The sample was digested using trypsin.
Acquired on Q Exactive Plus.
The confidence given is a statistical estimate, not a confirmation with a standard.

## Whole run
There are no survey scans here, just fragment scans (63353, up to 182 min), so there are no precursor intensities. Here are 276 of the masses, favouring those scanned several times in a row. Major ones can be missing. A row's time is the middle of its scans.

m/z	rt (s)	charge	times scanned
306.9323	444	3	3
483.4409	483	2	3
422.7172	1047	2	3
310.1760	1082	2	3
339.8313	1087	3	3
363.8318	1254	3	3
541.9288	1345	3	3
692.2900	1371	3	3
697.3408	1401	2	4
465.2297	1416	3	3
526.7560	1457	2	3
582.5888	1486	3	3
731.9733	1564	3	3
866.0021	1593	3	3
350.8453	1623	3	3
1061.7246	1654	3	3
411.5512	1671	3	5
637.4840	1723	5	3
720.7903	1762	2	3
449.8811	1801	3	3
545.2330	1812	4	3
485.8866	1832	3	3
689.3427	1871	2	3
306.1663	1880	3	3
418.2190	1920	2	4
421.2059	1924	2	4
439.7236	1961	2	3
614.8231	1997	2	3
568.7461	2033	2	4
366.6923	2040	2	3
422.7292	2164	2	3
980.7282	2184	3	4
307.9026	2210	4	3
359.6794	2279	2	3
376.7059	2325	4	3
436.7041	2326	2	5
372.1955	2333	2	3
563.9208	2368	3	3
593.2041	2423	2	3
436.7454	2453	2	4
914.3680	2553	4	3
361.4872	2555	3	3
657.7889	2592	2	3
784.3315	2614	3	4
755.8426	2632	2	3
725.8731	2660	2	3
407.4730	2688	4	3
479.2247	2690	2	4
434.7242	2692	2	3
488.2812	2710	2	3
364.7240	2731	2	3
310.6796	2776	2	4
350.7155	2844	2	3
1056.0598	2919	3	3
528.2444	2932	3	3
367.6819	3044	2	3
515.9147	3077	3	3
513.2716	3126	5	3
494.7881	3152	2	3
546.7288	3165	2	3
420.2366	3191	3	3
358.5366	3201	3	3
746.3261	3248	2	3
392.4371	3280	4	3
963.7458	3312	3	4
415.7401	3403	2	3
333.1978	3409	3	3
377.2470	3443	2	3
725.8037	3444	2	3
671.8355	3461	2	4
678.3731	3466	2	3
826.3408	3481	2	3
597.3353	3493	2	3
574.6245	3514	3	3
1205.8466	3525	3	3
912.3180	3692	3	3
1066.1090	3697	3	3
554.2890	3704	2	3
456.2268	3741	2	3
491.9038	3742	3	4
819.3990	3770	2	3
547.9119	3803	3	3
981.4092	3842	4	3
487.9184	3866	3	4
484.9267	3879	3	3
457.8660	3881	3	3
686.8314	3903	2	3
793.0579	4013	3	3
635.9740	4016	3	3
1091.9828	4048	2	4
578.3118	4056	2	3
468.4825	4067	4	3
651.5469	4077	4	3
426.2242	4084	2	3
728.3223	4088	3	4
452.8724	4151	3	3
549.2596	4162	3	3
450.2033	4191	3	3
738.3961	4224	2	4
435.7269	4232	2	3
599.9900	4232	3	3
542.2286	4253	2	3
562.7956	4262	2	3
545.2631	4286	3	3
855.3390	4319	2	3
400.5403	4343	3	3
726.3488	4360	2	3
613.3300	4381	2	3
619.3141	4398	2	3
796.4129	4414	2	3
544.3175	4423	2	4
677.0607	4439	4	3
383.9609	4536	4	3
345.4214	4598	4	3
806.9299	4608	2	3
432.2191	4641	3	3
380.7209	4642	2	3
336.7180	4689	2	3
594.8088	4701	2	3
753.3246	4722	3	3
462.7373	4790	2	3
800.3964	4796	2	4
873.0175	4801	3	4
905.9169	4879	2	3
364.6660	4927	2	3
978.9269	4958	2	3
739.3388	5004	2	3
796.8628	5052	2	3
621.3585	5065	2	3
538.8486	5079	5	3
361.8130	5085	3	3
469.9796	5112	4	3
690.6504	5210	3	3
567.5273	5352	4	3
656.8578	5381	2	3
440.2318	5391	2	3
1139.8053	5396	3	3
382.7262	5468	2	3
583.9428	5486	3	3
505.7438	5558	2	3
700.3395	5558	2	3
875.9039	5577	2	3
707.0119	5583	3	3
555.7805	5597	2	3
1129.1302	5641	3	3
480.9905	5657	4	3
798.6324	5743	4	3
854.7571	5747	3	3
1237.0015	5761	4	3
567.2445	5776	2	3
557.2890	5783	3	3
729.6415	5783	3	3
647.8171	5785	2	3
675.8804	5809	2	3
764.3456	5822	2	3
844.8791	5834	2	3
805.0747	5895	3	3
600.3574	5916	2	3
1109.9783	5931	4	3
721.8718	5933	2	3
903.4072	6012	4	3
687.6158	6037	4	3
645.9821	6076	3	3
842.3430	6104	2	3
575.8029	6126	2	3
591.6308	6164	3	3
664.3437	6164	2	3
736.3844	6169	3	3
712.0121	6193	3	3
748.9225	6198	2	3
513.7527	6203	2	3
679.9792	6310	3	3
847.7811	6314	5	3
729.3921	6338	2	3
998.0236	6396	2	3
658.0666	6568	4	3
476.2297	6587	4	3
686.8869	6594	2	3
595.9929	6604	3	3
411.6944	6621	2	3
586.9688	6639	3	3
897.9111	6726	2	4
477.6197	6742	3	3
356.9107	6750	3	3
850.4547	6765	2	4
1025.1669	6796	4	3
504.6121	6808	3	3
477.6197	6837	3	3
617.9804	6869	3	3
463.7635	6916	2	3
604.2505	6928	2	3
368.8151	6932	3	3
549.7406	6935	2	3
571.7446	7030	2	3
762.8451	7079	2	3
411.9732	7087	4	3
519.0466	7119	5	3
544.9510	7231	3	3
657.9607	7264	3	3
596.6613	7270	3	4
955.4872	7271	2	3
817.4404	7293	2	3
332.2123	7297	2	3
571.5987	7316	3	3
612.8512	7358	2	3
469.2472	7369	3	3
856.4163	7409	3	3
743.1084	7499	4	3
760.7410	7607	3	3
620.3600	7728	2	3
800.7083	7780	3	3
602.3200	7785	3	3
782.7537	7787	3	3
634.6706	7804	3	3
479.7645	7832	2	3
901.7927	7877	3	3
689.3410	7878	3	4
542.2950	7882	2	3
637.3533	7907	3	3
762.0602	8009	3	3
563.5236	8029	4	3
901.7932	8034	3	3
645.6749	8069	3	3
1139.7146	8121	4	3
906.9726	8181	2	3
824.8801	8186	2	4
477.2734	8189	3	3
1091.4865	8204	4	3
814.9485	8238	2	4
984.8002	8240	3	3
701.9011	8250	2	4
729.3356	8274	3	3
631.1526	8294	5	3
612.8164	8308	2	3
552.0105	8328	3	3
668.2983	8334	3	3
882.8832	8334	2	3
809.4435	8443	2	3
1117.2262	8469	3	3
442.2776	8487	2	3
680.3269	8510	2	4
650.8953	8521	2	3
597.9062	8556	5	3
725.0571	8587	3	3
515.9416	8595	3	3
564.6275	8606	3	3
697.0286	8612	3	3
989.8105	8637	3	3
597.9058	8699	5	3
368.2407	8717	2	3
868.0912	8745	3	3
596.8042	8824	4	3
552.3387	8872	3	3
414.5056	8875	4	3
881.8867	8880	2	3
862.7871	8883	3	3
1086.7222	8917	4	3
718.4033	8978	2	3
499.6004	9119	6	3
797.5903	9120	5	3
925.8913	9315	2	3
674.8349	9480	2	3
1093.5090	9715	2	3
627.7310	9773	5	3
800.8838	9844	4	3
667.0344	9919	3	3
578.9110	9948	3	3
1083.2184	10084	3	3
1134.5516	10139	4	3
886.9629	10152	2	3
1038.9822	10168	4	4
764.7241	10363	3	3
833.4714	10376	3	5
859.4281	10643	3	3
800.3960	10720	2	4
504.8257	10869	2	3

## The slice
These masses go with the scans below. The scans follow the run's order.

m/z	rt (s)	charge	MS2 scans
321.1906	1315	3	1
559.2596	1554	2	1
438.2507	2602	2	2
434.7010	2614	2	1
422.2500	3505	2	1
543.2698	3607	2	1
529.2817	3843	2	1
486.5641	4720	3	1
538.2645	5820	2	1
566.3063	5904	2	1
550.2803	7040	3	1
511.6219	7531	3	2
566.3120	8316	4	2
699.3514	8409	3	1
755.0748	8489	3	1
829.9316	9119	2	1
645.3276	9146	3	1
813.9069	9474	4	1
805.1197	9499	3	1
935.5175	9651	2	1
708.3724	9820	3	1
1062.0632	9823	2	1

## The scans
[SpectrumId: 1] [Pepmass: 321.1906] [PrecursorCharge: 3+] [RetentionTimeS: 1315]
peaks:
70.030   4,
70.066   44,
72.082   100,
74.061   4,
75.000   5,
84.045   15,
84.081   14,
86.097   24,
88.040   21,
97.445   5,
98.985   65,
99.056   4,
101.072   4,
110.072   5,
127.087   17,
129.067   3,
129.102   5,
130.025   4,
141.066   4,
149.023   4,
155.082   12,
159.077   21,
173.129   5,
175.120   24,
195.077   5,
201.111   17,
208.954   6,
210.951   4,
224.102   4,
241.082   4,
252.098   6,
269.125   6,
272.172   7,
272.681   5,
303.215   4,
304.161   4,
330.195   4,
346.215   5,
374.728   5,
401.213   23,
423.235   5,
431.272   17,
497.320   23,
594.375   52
Marked peaks: {"y1 +R": 175.120, "y2 +P": 272.172, "y4 +PK": 497.320, "y5 +P": 594.375, "y6++ +P": 346.215, "y7++ +G": 374.728, "y8-NH3++": 423.235, "int(GP-CO)": 127.087, "int(GP)": 155.082, "int(NGP)": 269.125, "Imm-P": 70.066, "Imm-V": 72.082, "Imm-K-NH3": 84.081}
Call: VNGPPPKPR (0.99)

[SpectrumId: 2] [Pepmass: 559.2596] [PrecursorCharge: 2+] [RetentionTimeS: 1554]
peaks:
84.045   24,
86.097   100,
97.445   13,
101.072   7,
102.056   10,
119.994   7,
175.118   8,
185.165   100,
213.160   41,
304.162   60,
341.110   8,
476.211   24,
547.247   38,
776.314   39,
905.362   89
Marked peaks: {"y1 +R": 175.118, "y2 +E": 304.162, "y4 +GD": 476.211, "y5 +A": 547.247, "y7 +ND": 776.314, "y8 +E": 905.362, "b2 +VI": 213.160, "a2": 185.165, "Imm-E-H2O": 84.045, "Imm-L/I": 86.097, "Imm-E": 102.056}
Call: VIENDAGDER (0.99)

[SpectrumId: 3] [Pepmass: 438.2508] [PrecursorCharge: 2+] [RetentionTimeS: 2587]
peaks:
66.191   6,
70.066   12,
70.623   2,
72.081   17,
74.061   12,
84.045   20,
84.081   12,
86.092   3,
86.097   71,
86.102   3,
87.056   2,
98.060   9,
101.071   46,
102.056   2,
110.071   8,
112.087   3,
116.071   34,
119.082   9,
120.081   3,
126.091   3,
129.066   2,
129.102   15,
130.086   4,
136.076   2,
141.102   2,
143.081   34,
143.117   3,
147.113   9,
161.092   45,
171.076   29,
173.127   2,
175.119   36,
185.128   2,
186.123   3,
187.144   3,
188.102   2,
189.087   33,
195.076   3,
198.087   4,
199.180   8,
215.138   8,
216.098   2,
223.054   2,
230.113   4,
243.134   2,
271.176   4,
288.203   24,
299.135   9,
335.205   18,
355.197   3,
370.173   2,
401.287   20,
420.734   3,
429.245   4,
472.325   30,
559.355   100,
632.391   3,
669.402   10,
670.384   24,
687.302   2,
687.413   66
Marked peaks: {"y1 +R": 175.119, "y2 +L": 288.203, "y3 +L": 401.287, "y4 +A": 472.325, "y5 +S": 559.355, "y6 +Q": 687.413, "b2 +ST": 189.087, "y2-NH3": 271.176, "y6-H2O": 669.402, "y6-NH3": 670.384, "y6-H2O++": 335.205, "b2-H2O": 171.076, "b3-H2O": 299.135, "a2": 161.092, "p-H2O++": 429.245, "int(AL)": 185.128, "int(QS-CO)": 188.102, "int(QS-H2O)": 198.087, "int(QS)": 216.098, "int(TQ)": 230.113, "Imm-T": 74.061, "Imm-Q-NH3": 84.045, "Imm-L/I": 86.097, "Imm-Q": 101.071, "Imm-R-NH3": 112.087}
Call: STQSALLR (0.99)

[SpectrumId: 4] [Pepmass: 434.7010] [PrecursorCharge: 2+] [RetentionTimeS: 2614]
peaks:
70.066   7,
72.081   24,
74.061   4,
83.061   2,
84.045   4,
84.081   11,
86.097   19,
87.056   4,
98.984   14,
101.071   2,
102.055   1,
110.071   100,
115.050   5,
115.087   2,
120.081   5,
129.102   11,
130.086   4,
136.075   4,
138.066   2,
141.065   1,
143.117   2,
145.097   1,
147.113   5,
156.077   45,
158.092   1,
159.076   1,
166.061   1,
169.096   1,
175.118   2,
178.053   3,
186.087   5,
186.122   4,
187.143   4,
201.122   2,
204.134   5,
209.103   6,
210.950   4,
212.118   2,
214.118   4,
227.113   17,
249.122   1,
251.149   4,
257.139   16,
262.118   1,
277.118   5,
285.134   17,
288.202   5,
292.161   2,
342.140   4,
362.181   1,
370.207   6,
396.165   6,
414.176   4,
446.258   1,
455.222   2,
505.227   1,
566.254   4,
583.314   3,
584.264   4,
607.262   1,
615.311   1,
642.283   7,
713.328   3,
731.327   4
Marked peaks: {"y1 +H": 156.077, "y2 +A": 227.113, "y3 +D": 342.140, "y4 +I": 455.222, "y5 +E": 584.264, "y6 +F": 731.327, "b2 +HF": 285.134, "b3 +E": 414.176, "b5 +ID": 642.283, "b6 +A": 713.328, "y1-H2O": 138.066, "y2-H2O": 209.103, "y5-H2O": 566.254, "b3-H2O": 396.165, "a2": 257.139, "int(FE-CO)": 249.122, "int(FE)": 277.118, "int(FEID)": 505.227, "Imm-E-H2O": 84.045, "Imm-L/I": 86.097, "Imm-E": 102.055, "Imm-H": 110.071, "Imm-F": 120.081}
Call: HFEIDAH (0.99)

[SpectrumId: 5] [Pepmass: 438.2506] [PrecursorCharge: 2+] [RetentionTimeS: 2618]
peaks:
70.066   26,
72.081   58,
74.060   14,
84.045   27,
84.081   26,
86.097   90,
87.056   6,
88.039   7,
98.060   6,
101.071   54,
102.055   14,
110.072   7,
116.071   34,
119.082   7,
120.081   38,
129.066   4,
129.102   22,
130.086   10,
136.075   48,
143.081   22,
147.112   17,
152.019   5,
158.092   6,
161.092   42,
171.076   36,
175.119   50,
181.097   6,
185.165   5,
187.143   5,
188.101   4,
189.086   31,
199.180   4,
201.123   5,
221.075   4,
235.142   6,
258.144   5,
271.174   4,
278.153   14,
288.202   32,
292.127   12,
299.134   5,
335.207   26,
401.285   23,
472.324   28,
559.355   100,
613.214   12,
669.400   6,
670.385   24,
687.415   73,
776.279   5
The same precursor as scan 3. Recurring here: that scan's b2, y1, y2, y3, y4, y5 and y6.
Marked peaks: {"y1 +R": 175.119, "y2 +L": 288.202, "y3 +L": 401.285, "y4 +A": 472.324, "y5 +S": 559.355, "y6 +Q": 687.415, "b2 +ST": 189.086, "y1-NH3": 158.092, "y2-NH3": 271.174, "y6-H2O": 669.400, "y6-NH3": 670.385, "y6-H2O++": 335.207, "b2-H2O": 171.076, "b3-H2O": 299.134, "a2": 161.092, "Imm-T": 74.060, "Imm-Q-NH3": 84.045, "Imm-L/I": 86.097, "Imm-Q": 101.071}
Call: STQSALLR (0.99)

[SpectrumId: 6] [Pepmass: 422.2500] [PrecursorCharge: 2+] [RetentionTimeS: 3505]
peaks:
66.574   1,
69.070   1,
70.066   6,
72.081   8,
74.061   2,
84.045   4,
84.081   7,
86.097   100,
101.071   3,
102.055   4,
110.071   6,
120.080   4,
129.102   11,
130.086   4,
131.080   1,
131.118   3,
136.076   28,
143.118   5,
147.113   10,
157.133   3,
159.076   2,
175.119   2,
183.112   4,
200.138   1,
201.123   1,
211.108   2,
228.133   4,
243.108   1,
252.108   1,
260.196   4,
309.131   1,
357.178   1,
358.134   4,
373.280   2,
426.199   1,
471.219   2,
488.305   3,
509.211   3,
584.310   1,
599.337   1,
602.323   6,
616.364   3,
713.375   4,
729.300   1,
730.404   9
Marked peaks: {"y1 +K": 147.113, "y2 +L": 260.196, "y3 +I": 373.280, "y5 +EN": 616.364, "y6 +N": 730.404, "b2 +IN": 228.133, "b3 +E": 357.178, "b4 +N": 471.219, "b5 +I": 584.310, "y1-H2O": 129.102, "y1-NH3": 130.086, "y5-NH3": 599.337, "y6-NH3": 713.375, "b2-NH3": 211.108, "a2": 200.138, "int(NEN)": 358.134, "Imm-E-H2O": 84.045, "Imm-K-NH3": 84.081, "Imm-L/I": 86.097, "Imm-E": 102.055}
Call: INENILK (0.55) / LNQDLLK (0.10) / INQDLLK (0.10)

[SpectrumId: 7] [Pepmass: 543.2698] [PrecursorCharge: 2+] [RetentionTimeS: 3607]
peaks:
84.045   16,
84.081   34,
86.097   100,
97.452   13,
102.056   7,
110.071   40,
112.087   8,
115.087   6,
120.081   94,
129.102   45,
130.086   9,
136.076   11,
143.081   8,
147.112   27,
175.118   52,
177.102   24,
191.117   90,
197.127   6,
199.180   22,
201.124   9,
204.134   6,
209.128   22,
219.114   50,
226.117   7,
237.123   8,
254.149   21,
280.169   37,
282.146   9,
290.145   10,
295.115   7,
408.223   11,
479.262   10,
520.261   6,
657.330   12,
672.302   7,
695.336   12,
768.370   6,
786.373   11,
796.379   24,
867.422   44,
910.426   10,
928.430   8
Marked peaks: {"y1 +K": 147.112, "y3 +FN": 408.223, "y4 +A": 479.262, "y6 +SE": 695.336, "y7 +T": 796.379, "y8 +A": 867.422, "b2 +AF": 219.114, "b3 +A": 290.145, "y1-H2O": 129.102, "y1-NH3": 130.086, "a2": 191.117, "Imm-E-H2O": 84.045, "Imm-K-NH3": 84.081, "Imm-E": 102.056, "Imm-F": 120.081}
Call: AFATSEAFNK (0.90)

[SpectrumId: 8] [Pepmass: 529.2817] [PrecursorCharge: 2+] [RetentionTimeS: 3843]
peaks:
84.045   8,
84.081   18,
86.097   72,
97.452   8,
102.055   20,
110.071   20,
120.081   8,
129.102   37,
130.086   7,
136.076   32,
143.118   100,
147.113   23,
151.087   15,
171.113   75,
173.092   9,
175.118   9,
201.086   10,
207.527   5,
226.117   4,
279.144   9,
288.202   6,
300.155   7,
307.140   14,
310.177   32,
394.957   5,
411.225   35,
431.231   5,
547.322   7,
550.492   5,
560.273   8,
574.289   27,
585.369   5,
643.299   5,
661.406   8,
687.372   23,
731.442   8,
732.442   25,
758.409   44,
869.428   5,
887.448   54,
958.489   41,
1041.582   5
Marked peaks: {"y1 +K": 147.113, "y2 +Y": 310.177, "y3 +T": 411.225, "y4 +Y": 574.289, "y5 +L": 687.372, "y6 +A": 758.409, "y7 +E": 887.448, "y8 +A": 958.489, "b2 +VA": 171.113, "b3 +E": 300.155, "y1-H2O": 129.102, "y1-NH3": 130.086, "a2": 143.118, "int(AE-CO)": 173.092, "int(AE)": 201.086, "Imm-E-H2O": 84.045, "Imm-K-NH3": 84.081, "Imm-L/I": 86.097, "Imm-E": 102.055, "Imm-Y": 136.076}
Call: VAEALYTYK (0.99)

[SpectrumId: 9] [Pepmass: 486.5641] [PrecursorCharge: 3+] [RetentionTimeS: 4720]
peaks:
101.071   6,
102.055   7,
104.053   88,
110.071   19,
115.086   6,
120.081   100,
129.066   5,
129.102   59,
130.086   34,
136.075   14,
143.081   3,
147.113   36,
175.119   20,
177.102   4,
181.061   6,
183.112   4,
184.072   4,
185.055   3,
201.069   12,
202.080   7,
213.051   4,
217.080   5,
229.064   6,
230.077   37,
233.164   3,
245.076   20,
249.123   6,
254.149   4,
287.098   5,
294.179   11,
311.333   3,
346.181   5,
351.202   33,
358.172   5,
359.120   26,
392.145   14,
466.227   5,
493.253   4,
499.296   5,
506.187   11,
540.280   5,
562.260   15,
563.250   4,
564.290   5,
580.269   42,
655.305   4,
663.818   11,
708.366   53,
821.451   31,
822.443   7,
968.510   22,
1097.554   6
Marked peaks: {"y1 +K": 147.113, "y2 +F": 294.179, "y3 +G": 351.202, "y4 +D": 466.227, "y5 +N": 580.269, "y6 +K": 708.366, "y7 +I": 821.451, "y8 +F": 968.510, "y9 +E": 1097.554, "y11++ +ND": 663.818, "y1-H2O": 129.102, "y1-NH3": 130.086, "y5-H2O": 562.260, "y5-NH3": 563.250, "y9-H2O++": 540.280, "y11-NH3++": 655.305, "b2-NH3": 229.064, "int(ND-CO)": 202.080, "int(DE-CO)": 217.080, "int(ND)": 230.077, "int(DE)": 245.076, "int(NDG)": 287.098, "int(KND)": 358.172, "int(NDE)": 359.120, "int(DEF)": 392.145, "int(NDEF)": 506.187, "Imm-E": 102.055, "Imm-M": 104.053, "Imm-F": 120.081}
Call: MNDEFIKNDGFK (0.99)

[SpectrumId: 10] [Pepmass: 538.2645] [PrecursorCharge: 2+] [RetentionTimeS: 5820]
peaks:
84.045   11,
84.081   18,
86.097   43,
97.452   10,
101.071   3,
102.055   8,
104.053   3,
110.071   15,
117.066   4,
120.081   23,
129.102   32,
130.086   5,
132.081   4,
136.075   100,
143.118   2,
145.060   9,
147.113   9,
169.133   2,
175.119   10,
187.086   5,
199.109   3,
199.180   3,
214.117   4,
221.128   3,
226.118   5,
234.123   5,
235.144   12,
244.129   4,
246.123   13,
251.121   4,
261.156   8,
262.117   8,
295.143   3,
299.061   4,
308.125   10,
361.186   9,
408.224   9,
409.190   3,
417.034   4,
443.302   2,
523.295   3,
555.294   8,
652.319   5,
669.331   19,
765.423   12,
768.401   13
Marked peaks: {"y1 +K": 147.113, "y2 +N": 261.156, "y3 +F": 408.224, "y4 +F": 555.294, "y5 +N": 669.331, "y6 +V": 768.401, "b2 +SG": 145.060, "b3 +Y": 308.125, "y1-H2O": 129.102, "y1-NH3": 130.086, "y2-NH3": 244.129, "y5-NH3": 652.319, "a2": 117.066, "int(VN)": 214.117, "int(NF-CO)": 234.123, "int(NF)": 262.117, "int(FF)": 295.143, "int(VNF)": 361.186, "Imm-K-NH3": 84.081, "Imm-F": 120.081, "Imm-Y": 136.075}
Call: SGYVNFFNK (0.99)

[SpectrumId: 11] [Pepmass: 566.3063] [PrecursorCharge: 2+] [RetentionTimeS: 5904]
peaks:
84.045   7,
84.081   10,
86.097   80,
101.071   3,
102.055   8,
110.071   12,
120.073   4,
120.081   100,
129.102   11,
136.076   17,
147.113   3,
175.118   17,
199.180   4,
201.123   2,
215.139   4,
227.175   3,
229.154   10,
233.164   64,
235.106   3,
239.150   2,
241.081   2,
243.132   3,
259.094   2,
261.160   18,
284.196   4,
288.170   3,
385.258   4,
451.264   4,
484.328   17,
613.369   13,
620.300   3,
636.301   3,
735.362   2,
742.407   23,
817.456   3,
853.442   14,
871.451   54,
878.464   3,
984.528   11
Marked peaks: {"y2 +PL": 229.154, "y3 +R": 385.258, "y4 +V": 484.328, "y5 +E": 613.369, "y6 +E": 742.407, "y7 +E": 871.451, "y8 +L": 984.528, "b2 +FL": 261.160, "y7-H2O": 853.442, "a2": 233.164, "int(LE-CO)": 215.139, "int(EE-H2O)": 241.081, "int(LE)": 243.132, "int(EE)": 259.094, "Imm-E-H2O": 84.045, "Imm-L/I": 86.097, "Imm-E": 102.055, "Imm-F": 120.081}
Call: FLEEEVRPL (0.99)

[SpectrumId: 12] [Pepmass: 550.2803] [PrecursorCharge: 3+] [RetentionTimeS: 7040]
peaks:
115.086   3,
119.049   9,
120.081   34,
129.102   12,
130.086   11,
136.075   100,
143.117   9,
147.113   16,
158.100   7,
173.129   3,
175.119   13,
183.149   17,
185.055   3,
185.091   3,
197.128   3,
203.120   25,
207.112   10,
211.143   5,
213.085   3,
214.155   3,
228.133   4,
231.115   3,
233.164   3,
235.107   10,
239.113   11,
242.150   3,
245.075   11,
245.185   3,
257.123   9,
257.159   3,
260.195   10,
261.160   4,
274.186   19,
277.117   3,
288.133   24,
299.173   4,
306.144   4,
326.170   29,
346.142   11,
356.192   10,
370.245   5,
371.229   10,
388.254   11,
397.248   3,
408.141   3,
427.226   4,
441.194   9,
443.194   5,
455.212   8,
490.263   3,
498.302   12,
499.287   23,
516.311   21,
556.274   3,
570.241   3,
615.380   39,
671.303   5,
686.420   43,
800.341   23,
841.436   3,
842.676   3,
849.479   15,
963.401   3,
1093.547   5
Marked peaks: {"y1 +K": 147.113, "y2 +L": 260.195, "y3 +Q": 388.254, "y4 +Q": 516.311, "y5 +V": 615.380, "y6 +A": 686.420, "y7 +Y": 849.479, "y9 +DE": 1093.547, "b2 +MV": 231.115, "b3 +D": 346.142, "b4 +P": 443.194, "b5 +I": 556.274, "b6 +D": 671.303, "b7 +E": 800.341, "b8 +Y": 963.401, "y1-H2O": 129.102, "y1-NH3": 130.086, "y3-H2O": 370.245, "y3-NH3": 371.229, "y4-H2O": 498.302, "y4-NH3": 499.287, "a2": 203.120, "int(PI-CO)": 183.149, "int(DP-CO)": 185.091, "int(YA-CO)": 207.112, "int(PI)": 211.143, "int(DP)": 213.085, "int(QL-CO)": 214.155, "int(VQ)": 228.133, "int(YA)": 235.107, "int(QL)": 242.150, "int(DE)": 245.075, "int(QQ)": 257.123, "int(DPI)": 326.170, "int(VQQ)": 356.192, "int(DEY)": 408.141, "int(AVQQ)": 427.226, "int(DPID)": 441.194, "int(PIDE)": 455.212, "Imm-Y": 136.075}
Call: MVDPIDEYAVQQLK (0.99)

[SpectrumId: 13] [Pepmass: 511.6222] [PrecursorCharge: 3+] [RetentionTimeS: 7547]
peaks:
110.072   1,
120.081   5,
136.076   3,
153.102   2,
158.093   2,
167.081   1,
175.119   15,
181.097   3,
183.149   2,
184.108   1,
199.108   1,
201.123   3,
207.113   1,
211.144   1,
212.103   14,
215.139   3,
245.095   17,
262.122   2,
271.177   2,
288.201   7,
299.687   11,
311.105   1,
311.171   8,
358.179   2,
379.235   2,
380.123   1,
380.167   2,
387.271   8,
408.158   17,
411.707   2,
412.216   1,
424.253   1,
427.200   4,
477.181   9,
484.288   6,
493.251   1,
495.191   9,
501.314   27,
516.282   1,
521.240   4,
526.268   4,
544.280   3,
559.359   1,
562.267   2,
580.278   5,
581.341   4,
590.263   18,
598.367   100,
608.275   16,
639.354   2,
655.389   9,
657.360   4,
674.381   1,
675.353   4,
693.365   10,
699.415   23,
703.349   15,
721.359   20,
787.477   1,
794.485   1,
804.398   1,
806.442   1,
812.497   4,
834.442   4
Marked peaks: {"y1 +R": 175.119, "y2 +L": 288.201, "y3 +V": 387.271, "y4 +N": 501.314, "y5 +P": 598.367, "y5++": 299.687, "y6 +T": 699.415, "y7 +I": 812.497, "b2 +IP": 211.144, "b3 +M[Oxidation]": 358.179, "b4 +Y": 521.240, "b5 +S": 608.275, "b6 +I": 721.359, "b7 +I": 834.442, "y1-NH3": 158.093, "y2-NH3": 271.177, "y4-NH3": 484.288, "y5-NH3": 581.341, "y7-H2O": 794.485, "b5-CH4SO": 544.280, "b5-H2O": 590.263, "b6-CH4SO": 657.360, "b6-H2O": 703.349, "a2": 183.149, "a4": 493.251, "a5": 580.278, "a6": 693.365, "a7": 806.442, "int(TP-H2O)": 181.097, "int(PN-CO)": 184.108, "int(TP)": 199.108, "int(SI)": 201.123, "int(PN)": 212.103, "int(IT)": 215.139, "int(PM[Oxidation])": 245.095, "int(M[Oxidation]Y)": 311.105, "int(PNV)": 311.171, "int(PM[Oxidation]Y)": 408.158, "int(TPNV)": 412.216, "int(PNVL)": 424.253, "int(PM[Oxidation]YS)": 495.191, "Imm-Y": 136.076}
Call: IPM[Oxidation]YSIITPNVLR (0.99)

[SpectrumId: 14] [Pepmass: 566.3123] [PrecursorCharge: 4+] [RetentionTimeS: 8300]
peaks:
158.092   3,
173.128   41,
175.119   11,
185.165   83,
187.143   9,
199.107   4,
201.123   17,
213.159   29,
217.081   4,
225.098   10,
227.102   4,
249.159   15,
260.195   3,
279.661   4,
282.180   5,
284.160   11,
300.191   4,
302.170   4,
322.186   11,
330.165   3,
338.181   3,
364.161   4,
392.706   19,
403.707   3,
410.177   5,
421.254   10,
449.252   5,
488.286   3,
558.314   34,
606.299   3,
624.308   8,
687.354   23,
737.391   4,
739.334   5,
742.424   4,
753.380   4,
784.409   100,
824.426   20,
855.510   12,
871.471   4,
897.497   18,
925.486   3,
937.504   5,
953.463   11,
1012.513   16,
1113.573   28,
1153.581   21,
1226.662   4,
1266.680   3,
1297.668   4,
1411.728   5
Marked peaks: {"y1 +R": 175.119, "y2 +F": 322.186, "y3 +V": 421.254, "y4 +H": 558.314, "y4++": 279.661, "y5 +E": 687.354, "y6 +P": 784.409, "y6++": 392.706, "y7 +L": 897.497, "y7++": 449.252, "y8 +D": 1012.513, "y8+++": 338.181, "y9 +T": 1113.573, "y10 +I": 1226.662, "y11 +A": 1297.668, "y12 +N": 1411.728, "y16++": 925.486, "b2 +LV": 213.159, "b3 +S": 300.191, "y1-NH3": 158.092, "b3-H2O": 282.180, "a2": 185.165, "int(SL-CO)": 173.128, "int(PE-CO)": 199.107, "int(SL)": 201.123, "int(TD)": 217.081, "int(SH)": 225.098, "int(PE)": 227.102, "int(SLT-H2O)": 284.160, "int(SLT)": 302.170, "int(ITD)": 330.165, "int(PEH)": 364.161, "int(SHNA)": 410.177}
Call: LVSLTLSHNAITDLPEHVFR (0.99)

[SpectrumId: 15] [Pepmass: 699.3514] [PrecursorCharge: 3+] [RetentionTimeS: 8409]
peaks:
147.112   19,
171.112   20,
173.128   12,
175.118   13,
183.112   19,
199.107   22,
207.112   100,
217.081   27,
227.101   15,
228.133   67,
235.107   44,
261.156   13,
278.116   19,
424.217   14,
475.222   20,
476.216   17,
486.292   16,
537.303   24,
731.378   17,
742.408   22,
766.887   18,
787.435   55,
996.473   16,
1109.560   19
Marked peaks: {"y1 +K": 147.112, "y2 +N": 261.156, "y3 +Y": 424.217, "y4 +L": 537.303, "y6 +HI": 787.435, "y13++": 766.887, "b2 +AY": 235.107, "a2": 207.112, "int(PE-CO)": 199.107, "int(SE)": 217.081, "int(PE)": 227.101}
Call: AYSELSDGPEFIHILYNK (0.90)

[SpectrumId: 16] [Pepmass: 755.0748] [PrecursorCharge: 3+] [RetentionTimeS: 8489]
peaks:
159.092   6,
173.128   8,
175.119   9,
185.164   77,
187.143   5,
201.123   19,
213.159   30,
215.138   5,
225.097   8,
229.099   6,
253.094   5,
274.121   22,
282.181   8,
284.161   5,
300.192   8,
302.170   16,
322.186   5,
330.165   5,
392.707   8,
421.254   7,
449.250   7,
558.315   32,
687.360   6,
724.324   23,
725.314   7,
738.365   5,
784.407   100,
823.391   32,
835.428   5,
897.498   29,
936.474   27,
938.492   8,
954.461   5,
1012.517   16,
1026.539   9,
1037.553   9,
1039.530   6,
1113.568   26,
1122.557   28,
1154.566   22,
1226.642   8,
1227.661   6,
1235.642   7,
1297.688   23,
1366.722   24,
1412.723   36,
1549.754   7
Compared with scan 14, the neutral mass is about 0.98 Da heavier. Shared peaks include that scan's y6, y6++, y7, y7++, y8, y9, y10 and y11. Moved by the same mass: scan 14's y12 to 1412.723.
Marked peaks: {"y1 +R": 175.119, "y2 +F": 322.186, "y3 +V": 421.254, "y4 +H": 558.315, "y5 +E": 687.360, "y6 +P": 784.407, "y6++": 392.707, "y7 +L": 897.498, "y7++": 449.250, "y8 +D": 1012.517, "y9 +T": 1113.568, "y10 +I": 1226.642, "y11 +A": 1297.688, "y12 +N[Deamidated]": 1412.723, "y13 +H": 1549.754, "b2 +LV": 213.159, "b3 +S": 300.192, "b10": 1037.553, "b13 +ITD": 1366.722, "b3-H2O": 282.181, "a2": 185.164, "int(SL-CO)": 173.128, "int(LT-CO)": 187.143, "int(SL)": 201.123, "int(LT)": 215.138, "int(SH)": 225.097, "int(HN[Deamidated])": 253.094, "int(SLT-H2O)": 284.161, "int(SLT)": 302.170, "int(ITD)": 330.165}
Call: LVSLTLSHN[Deamidated]AITDLPEHVFR (0.95)

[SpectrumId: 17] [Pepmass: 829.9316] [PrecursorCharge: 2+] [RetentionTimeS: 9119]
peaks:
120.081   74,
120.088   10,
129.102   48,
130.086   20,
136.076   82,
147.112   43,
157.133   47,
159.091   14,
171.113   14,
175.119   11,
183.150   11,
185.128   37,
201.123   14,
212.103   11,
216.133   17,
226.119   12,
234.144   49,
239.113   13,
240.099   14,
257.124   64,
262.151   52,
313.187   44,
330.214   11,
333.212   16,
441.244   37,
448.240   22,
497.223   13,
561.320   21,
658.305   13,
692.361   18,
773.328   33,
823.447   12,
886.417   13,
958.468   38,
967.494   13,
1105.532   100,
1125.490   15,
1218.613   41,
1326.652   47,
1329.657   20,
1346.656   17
Marked peaks: {"y1 +K": 147.112, "y2 +S": 234.144, "y3 +V": 333.212, "y4 +D": 448.240, "y5 +L": 561.320, "y6 +M": 692.361, "y8 +EH": 958.468, "y9 +F": 1105.532, "y10 +I": 1218.613, "y11 +Q": 1346.656, "b2 +AL": 185.128, "b3 +Q": 313.187, "b4 +Q": 441.244, "b8": 967.494, "b11 +MLD": 1326.652, "y1-H2O": 129.102, "y1-NH3": 130.086, "y2-H2O": 216.133, "y11-NH3": 1329.657, "a2": 157.133, "int(QQ)": 257.124, "Imm-F": 120.081}
Call: ALQQIFEHMLDVSK (0.99)

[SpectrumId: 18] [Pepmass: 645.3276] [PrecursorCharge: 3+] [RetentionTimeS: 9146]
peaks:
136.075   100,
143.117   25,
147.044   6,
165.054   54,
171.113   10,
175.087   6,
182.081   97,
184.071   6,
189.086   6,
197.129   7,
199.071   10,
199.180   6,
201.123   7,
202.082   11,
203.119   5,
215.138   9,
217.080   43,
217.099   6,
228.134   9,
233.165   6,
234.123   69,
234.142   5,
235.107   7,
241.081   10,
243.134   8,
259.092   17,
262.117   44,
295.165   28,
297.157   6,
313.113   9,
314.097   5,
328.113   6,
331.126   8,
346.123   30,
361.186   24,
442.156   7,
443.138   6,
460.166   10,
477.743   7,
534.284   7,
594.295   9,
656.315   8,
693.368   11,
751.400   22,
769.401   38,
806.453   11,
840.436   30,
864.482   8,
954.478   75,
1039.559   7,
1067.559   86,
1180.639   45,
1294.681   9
Marked peaks: {"y1 +Y": 182.081, "y2 +L": 295.165, "b2 +NF": 262.117, "b3 +V": 361.186, "b6 +ASH": 656.315, "b7 +I": 769.401, "b8 +A": 840.436, "b9 +N": 954.478, "b9++": 477.743, "b10 +I": 1067.559, "b10++": 534.284, "b11 +L": 1180.639, "b12 +N": 1294.681, "a2": 234.123, "int(VA-CO)": 143.117, "int(VA)": 171.113, "int(NS-H2O)": 184.071, "int(SE-CO)": 189.086, "int(SE-H2O)": 199.071, "int(NS)": 202.082, "int(EL-CO)": 215.138, "int(SE)": 217.080, "int(NI)": 228.134, "int(EE-H2O)": 241.081, "int(EL)": 243.134, "int(EE)": 259.092, "int(NSE-H2O)": 313.113, "int(SEE-H2O)": 328.113, "int(NSE)": 331.126, "int(SEE)": 346.123, "int(NSEE)": 460.166, "Imm-Y": 136.075}
Call: NFVASHIANILNSEELY (0.99)

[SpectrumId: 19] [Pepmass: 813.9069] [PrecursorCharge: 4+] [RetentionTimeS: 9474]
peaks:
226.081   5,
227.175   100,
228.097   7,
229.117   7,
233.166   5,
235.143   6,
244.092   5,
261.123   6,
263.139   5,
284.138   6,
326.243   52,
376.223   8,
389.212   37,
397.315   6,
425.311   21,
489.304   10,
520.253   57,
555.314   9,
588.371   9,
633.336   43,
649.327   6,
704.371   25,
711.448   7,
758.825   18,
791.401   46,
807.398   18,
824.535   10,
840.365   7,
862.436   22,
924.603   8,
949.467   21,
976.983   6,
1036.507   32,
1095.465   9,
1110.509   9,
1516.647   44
Marked peaks: {"y4": 389.212, "y5 +M": 520.253, "y6 +I": 633.336, "y7 +A": 704.371, "y8 +S": 791.401, "y9 +A": 862.436, "y10 +S": 949.467, "y11 +S": 1036.507, "b2 +LL": 227.175, "b3 +V": 326.243, "b4 +V": 425.311, "b5 +Y": 588.371, "a4": 397.315, "int(DL)": 229.117, "int(VY-CO)": 235.143, "int(YP)": 261.123, "int(VY)": 263.139}
Call: LLVVYPW[Oxidation]TQRYFDSFGDLSSASAIMGNAK (0.75) / LLVVYP[Oxidation]WTQRYFDSFGDLSSASAIMGNAK (0.15)
Same sequence; the site is what is uncertain.

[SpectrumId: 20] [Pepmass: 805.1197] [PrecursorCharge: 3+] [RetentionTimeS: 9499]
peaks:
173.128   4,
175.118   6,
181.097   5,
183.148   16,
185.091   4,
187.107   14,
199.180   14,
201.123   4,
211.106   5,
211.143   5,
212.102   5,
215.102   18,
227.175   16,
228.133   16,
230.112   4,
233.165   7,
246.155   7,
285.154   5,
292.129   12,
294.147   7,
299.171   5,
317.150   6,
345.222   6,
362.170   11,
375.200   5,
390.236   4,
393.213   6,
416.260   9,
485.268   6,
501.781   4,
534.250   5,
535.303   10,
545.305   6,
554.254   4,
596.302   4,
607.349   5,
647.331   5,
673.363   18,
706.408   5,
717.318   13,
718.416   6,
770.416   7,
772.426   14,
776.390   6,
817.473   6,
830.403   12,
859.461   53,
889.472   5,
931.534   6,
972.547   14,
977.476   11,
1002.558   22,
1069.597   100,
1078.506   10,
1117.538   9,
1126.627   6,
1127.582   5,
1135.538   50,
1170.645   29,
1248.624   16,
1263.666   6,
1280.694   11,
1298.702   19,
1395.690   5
Marked peaks: {"y1 +R": 175.118, "y2 +A": 246.155, "y3 +V": 345.222, "y4 +A": 416.260, "y5 +E": 545.305, "y6 +Q": 673.363, "y7 +V": 772.426, "y8 +S": 859.461, "y9 +I": 972.547, "y10 +P": 1069.597, "y10++": 535.303, "y11 +T": 1170.645, "y12 +Q": 1298.702, "b2 +LL": 227.175, "b3 +Y": 390.236, "b6 +QSL": 718.416, "b7 +V": 817.473, "b8 +N": 931.534, "b9 +A": 1002.558, "y12-H2O": 1280.694, "a2": 199.180, "int(SL-CO)": 173.128, "int(PI-CO)": 183.148, "int(SV)": 187.107, "int(SL)": 201.123, "int(PI)": 211.143, "int(QT-H2O)": 212.102, "int(VQ)": 228.133, "int(QT)": 230.112, "int(VNA)": 285.154, "int(YQ)": 292.129, "int(NAI)": 299.171}
Call: LLYQSLVNAIQTPISVQEAVAR (0.99)
Probably co-isolated: DVFLGTFLYEYSR (2+), giving b2 215.102, b3 362.170, y4 554.254, y5 717.318, y6 830.403, y7 977.476, y9 1135.538, y10 1248.624, y11 1395.690

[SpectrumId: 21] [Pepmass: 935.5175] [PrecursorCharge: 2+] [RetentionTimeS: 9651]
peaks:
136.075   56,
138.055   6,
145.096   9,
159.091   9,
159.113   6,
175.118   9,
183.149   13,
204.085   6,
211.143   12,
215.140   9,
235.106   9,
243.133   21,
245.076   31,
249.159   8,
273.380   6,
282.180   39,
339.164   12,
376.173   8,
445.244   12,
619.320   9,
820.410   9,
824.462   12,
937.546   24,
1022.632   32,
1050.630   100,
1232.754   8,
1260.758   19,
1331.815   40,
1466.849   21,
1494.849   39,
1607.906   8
Marked peaks: {"y3 +IED": 376.173, "y7": 820.410, "b2 +TL": 215.140, "b7": 824.462, "b8 +L": 937.546, "b9 +L": 1050.630, "b11 +PL": 1260.758, "b12 +A": 1331.815, "b13 +Y": 1494.849, "y2-H2O": 245.076, "a9": 1022.632, "int(PL-CO)": 183.149, "int(PL)": 211.143, "int(AY)": 235.106, "int(EL)": 243.133, "int(PLA)": 282.180, "int(PLAY)": 445.244, "Imm-Y": 136.075}
Call: TLRPLNELLPLAYIED (0.90)

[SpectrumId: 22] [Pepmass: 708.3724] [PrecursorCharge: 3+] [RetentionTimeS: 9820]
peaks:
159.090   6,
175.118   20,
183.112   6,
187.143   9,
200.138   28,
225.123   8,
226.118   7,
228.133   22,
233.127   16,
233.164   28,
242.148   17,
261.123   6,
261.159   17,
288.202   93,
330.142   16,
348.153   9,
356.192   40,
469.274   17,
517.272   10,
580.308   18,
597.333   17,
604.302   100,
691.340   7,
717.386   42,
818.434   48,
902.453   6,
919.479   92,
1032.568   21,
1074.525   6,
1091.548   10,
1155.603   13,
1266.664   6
Marked peaks: {"y1 +R": 175.118, "y2 +L": 288.202, "y4 +ND": 517.272, "y5 +S": 604.302, "y6 +L": 717.386, "y7 +T": 818.434, "y8 +T": 919.479, "y9 +I": 1032.568, "y11 +SF": 1266.664, "b2 +NL": 228.133, "b3 +Q": 356.192, "b4 +L": 469.274, "b5 +Q": 597.333, "b9": 1091.548, "y8-NH3": 902.453, "b5-NH3": 580.308, "b9-NH3": 1074.525, "a2": 200.138, "int(QP)": 226.118, "int(PY-CO)": 233.127, "int(FI-CO)": 233.164, "int(LQ)": 242.148, "int(PY)": 261.123, "int(FI)": 261.159, "int(PYS-H2O)": 330.142, "int(PYS)": 348.153}
Call: NLQLQPYSFITTLSNDLR (0.99)

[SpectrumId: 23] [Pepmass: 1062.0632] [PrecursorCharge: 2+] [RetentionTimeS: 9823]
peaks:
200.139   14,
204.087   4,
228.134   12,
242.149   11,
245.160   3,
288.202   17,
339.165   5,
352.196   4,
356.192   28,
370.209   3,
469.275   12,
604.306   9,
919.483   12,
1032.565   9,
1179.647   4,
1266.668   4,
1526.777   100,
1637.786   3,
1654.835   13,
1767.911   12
The same neutral mass as scan 22, at another charge and at about the same time. Shared peaks include scan 22's b2, b3, b4, y2, y5, y8, y9 and y11.
Marked peaks: {"y2 +LR": 288.202, "y5 +SND": 604.306, "y8 +TTL": 919.483, "y9 +I": 1032.565, "y10 +F": 1179.647, "y11 +S": 1266.668, "y13 +PY": 1526.777, "y14 +Q": 1654.835, "y15 +L": 1767.911, "b2 +NL": 228.134, "b3 +Q": 356.192, "b4 +L": 469.275, "b3-NH3": 339.165, "a2": 200.139, "int(LQ)": 242.149, "int(QLQ)": 370.209}
Call: NLQLQPYSFITTLSNDLR (0.99)

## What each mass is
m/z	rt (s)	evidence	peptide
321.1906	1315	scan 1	VNGPPPKPR
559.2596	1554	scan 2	VIENDAGDER
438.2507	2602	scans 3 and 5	STQSALLR
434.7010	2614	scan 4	HFEIDAH
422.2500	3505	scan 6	INENILK (uncertain)
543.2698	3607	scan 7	AFATSEAFNK
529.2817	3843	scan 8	VAEALYTYK
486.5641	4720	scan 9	MNDEFIKNDGFK
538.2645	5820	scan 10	SGYVNFFNK
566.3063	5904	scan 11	FLEEEVRPL
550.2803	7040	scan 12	MVDPIDEYAVQQLK
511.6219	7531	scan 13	IPM[Oxidation]YSIITPNVLR
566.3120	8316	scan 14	LVSLTLSHNAITDLPEHVFR
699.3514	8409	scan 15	AYSELSDGPEFIHILYNK
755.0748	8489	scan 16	LVSLTLSHN[Deamidated]AITDLPEHVFR
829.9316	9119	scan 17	ALQQIFEHMLDVSK
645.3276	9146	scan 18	NFVASHIANILNSEELY
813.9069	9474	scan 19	LLVVYPW[Oxidation]TQRYFDSFGDLSSASAIMGNAK (site uncertain)
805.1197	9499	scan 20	LLYQSLVNAIQTPISVQEAVAR
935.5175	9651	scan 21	TLRPLNELLPLAYIED
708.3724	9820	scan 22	NLQLQPYSFITTLSNDLR
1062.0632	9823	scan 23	NLQLQPYSFITTLSNDLR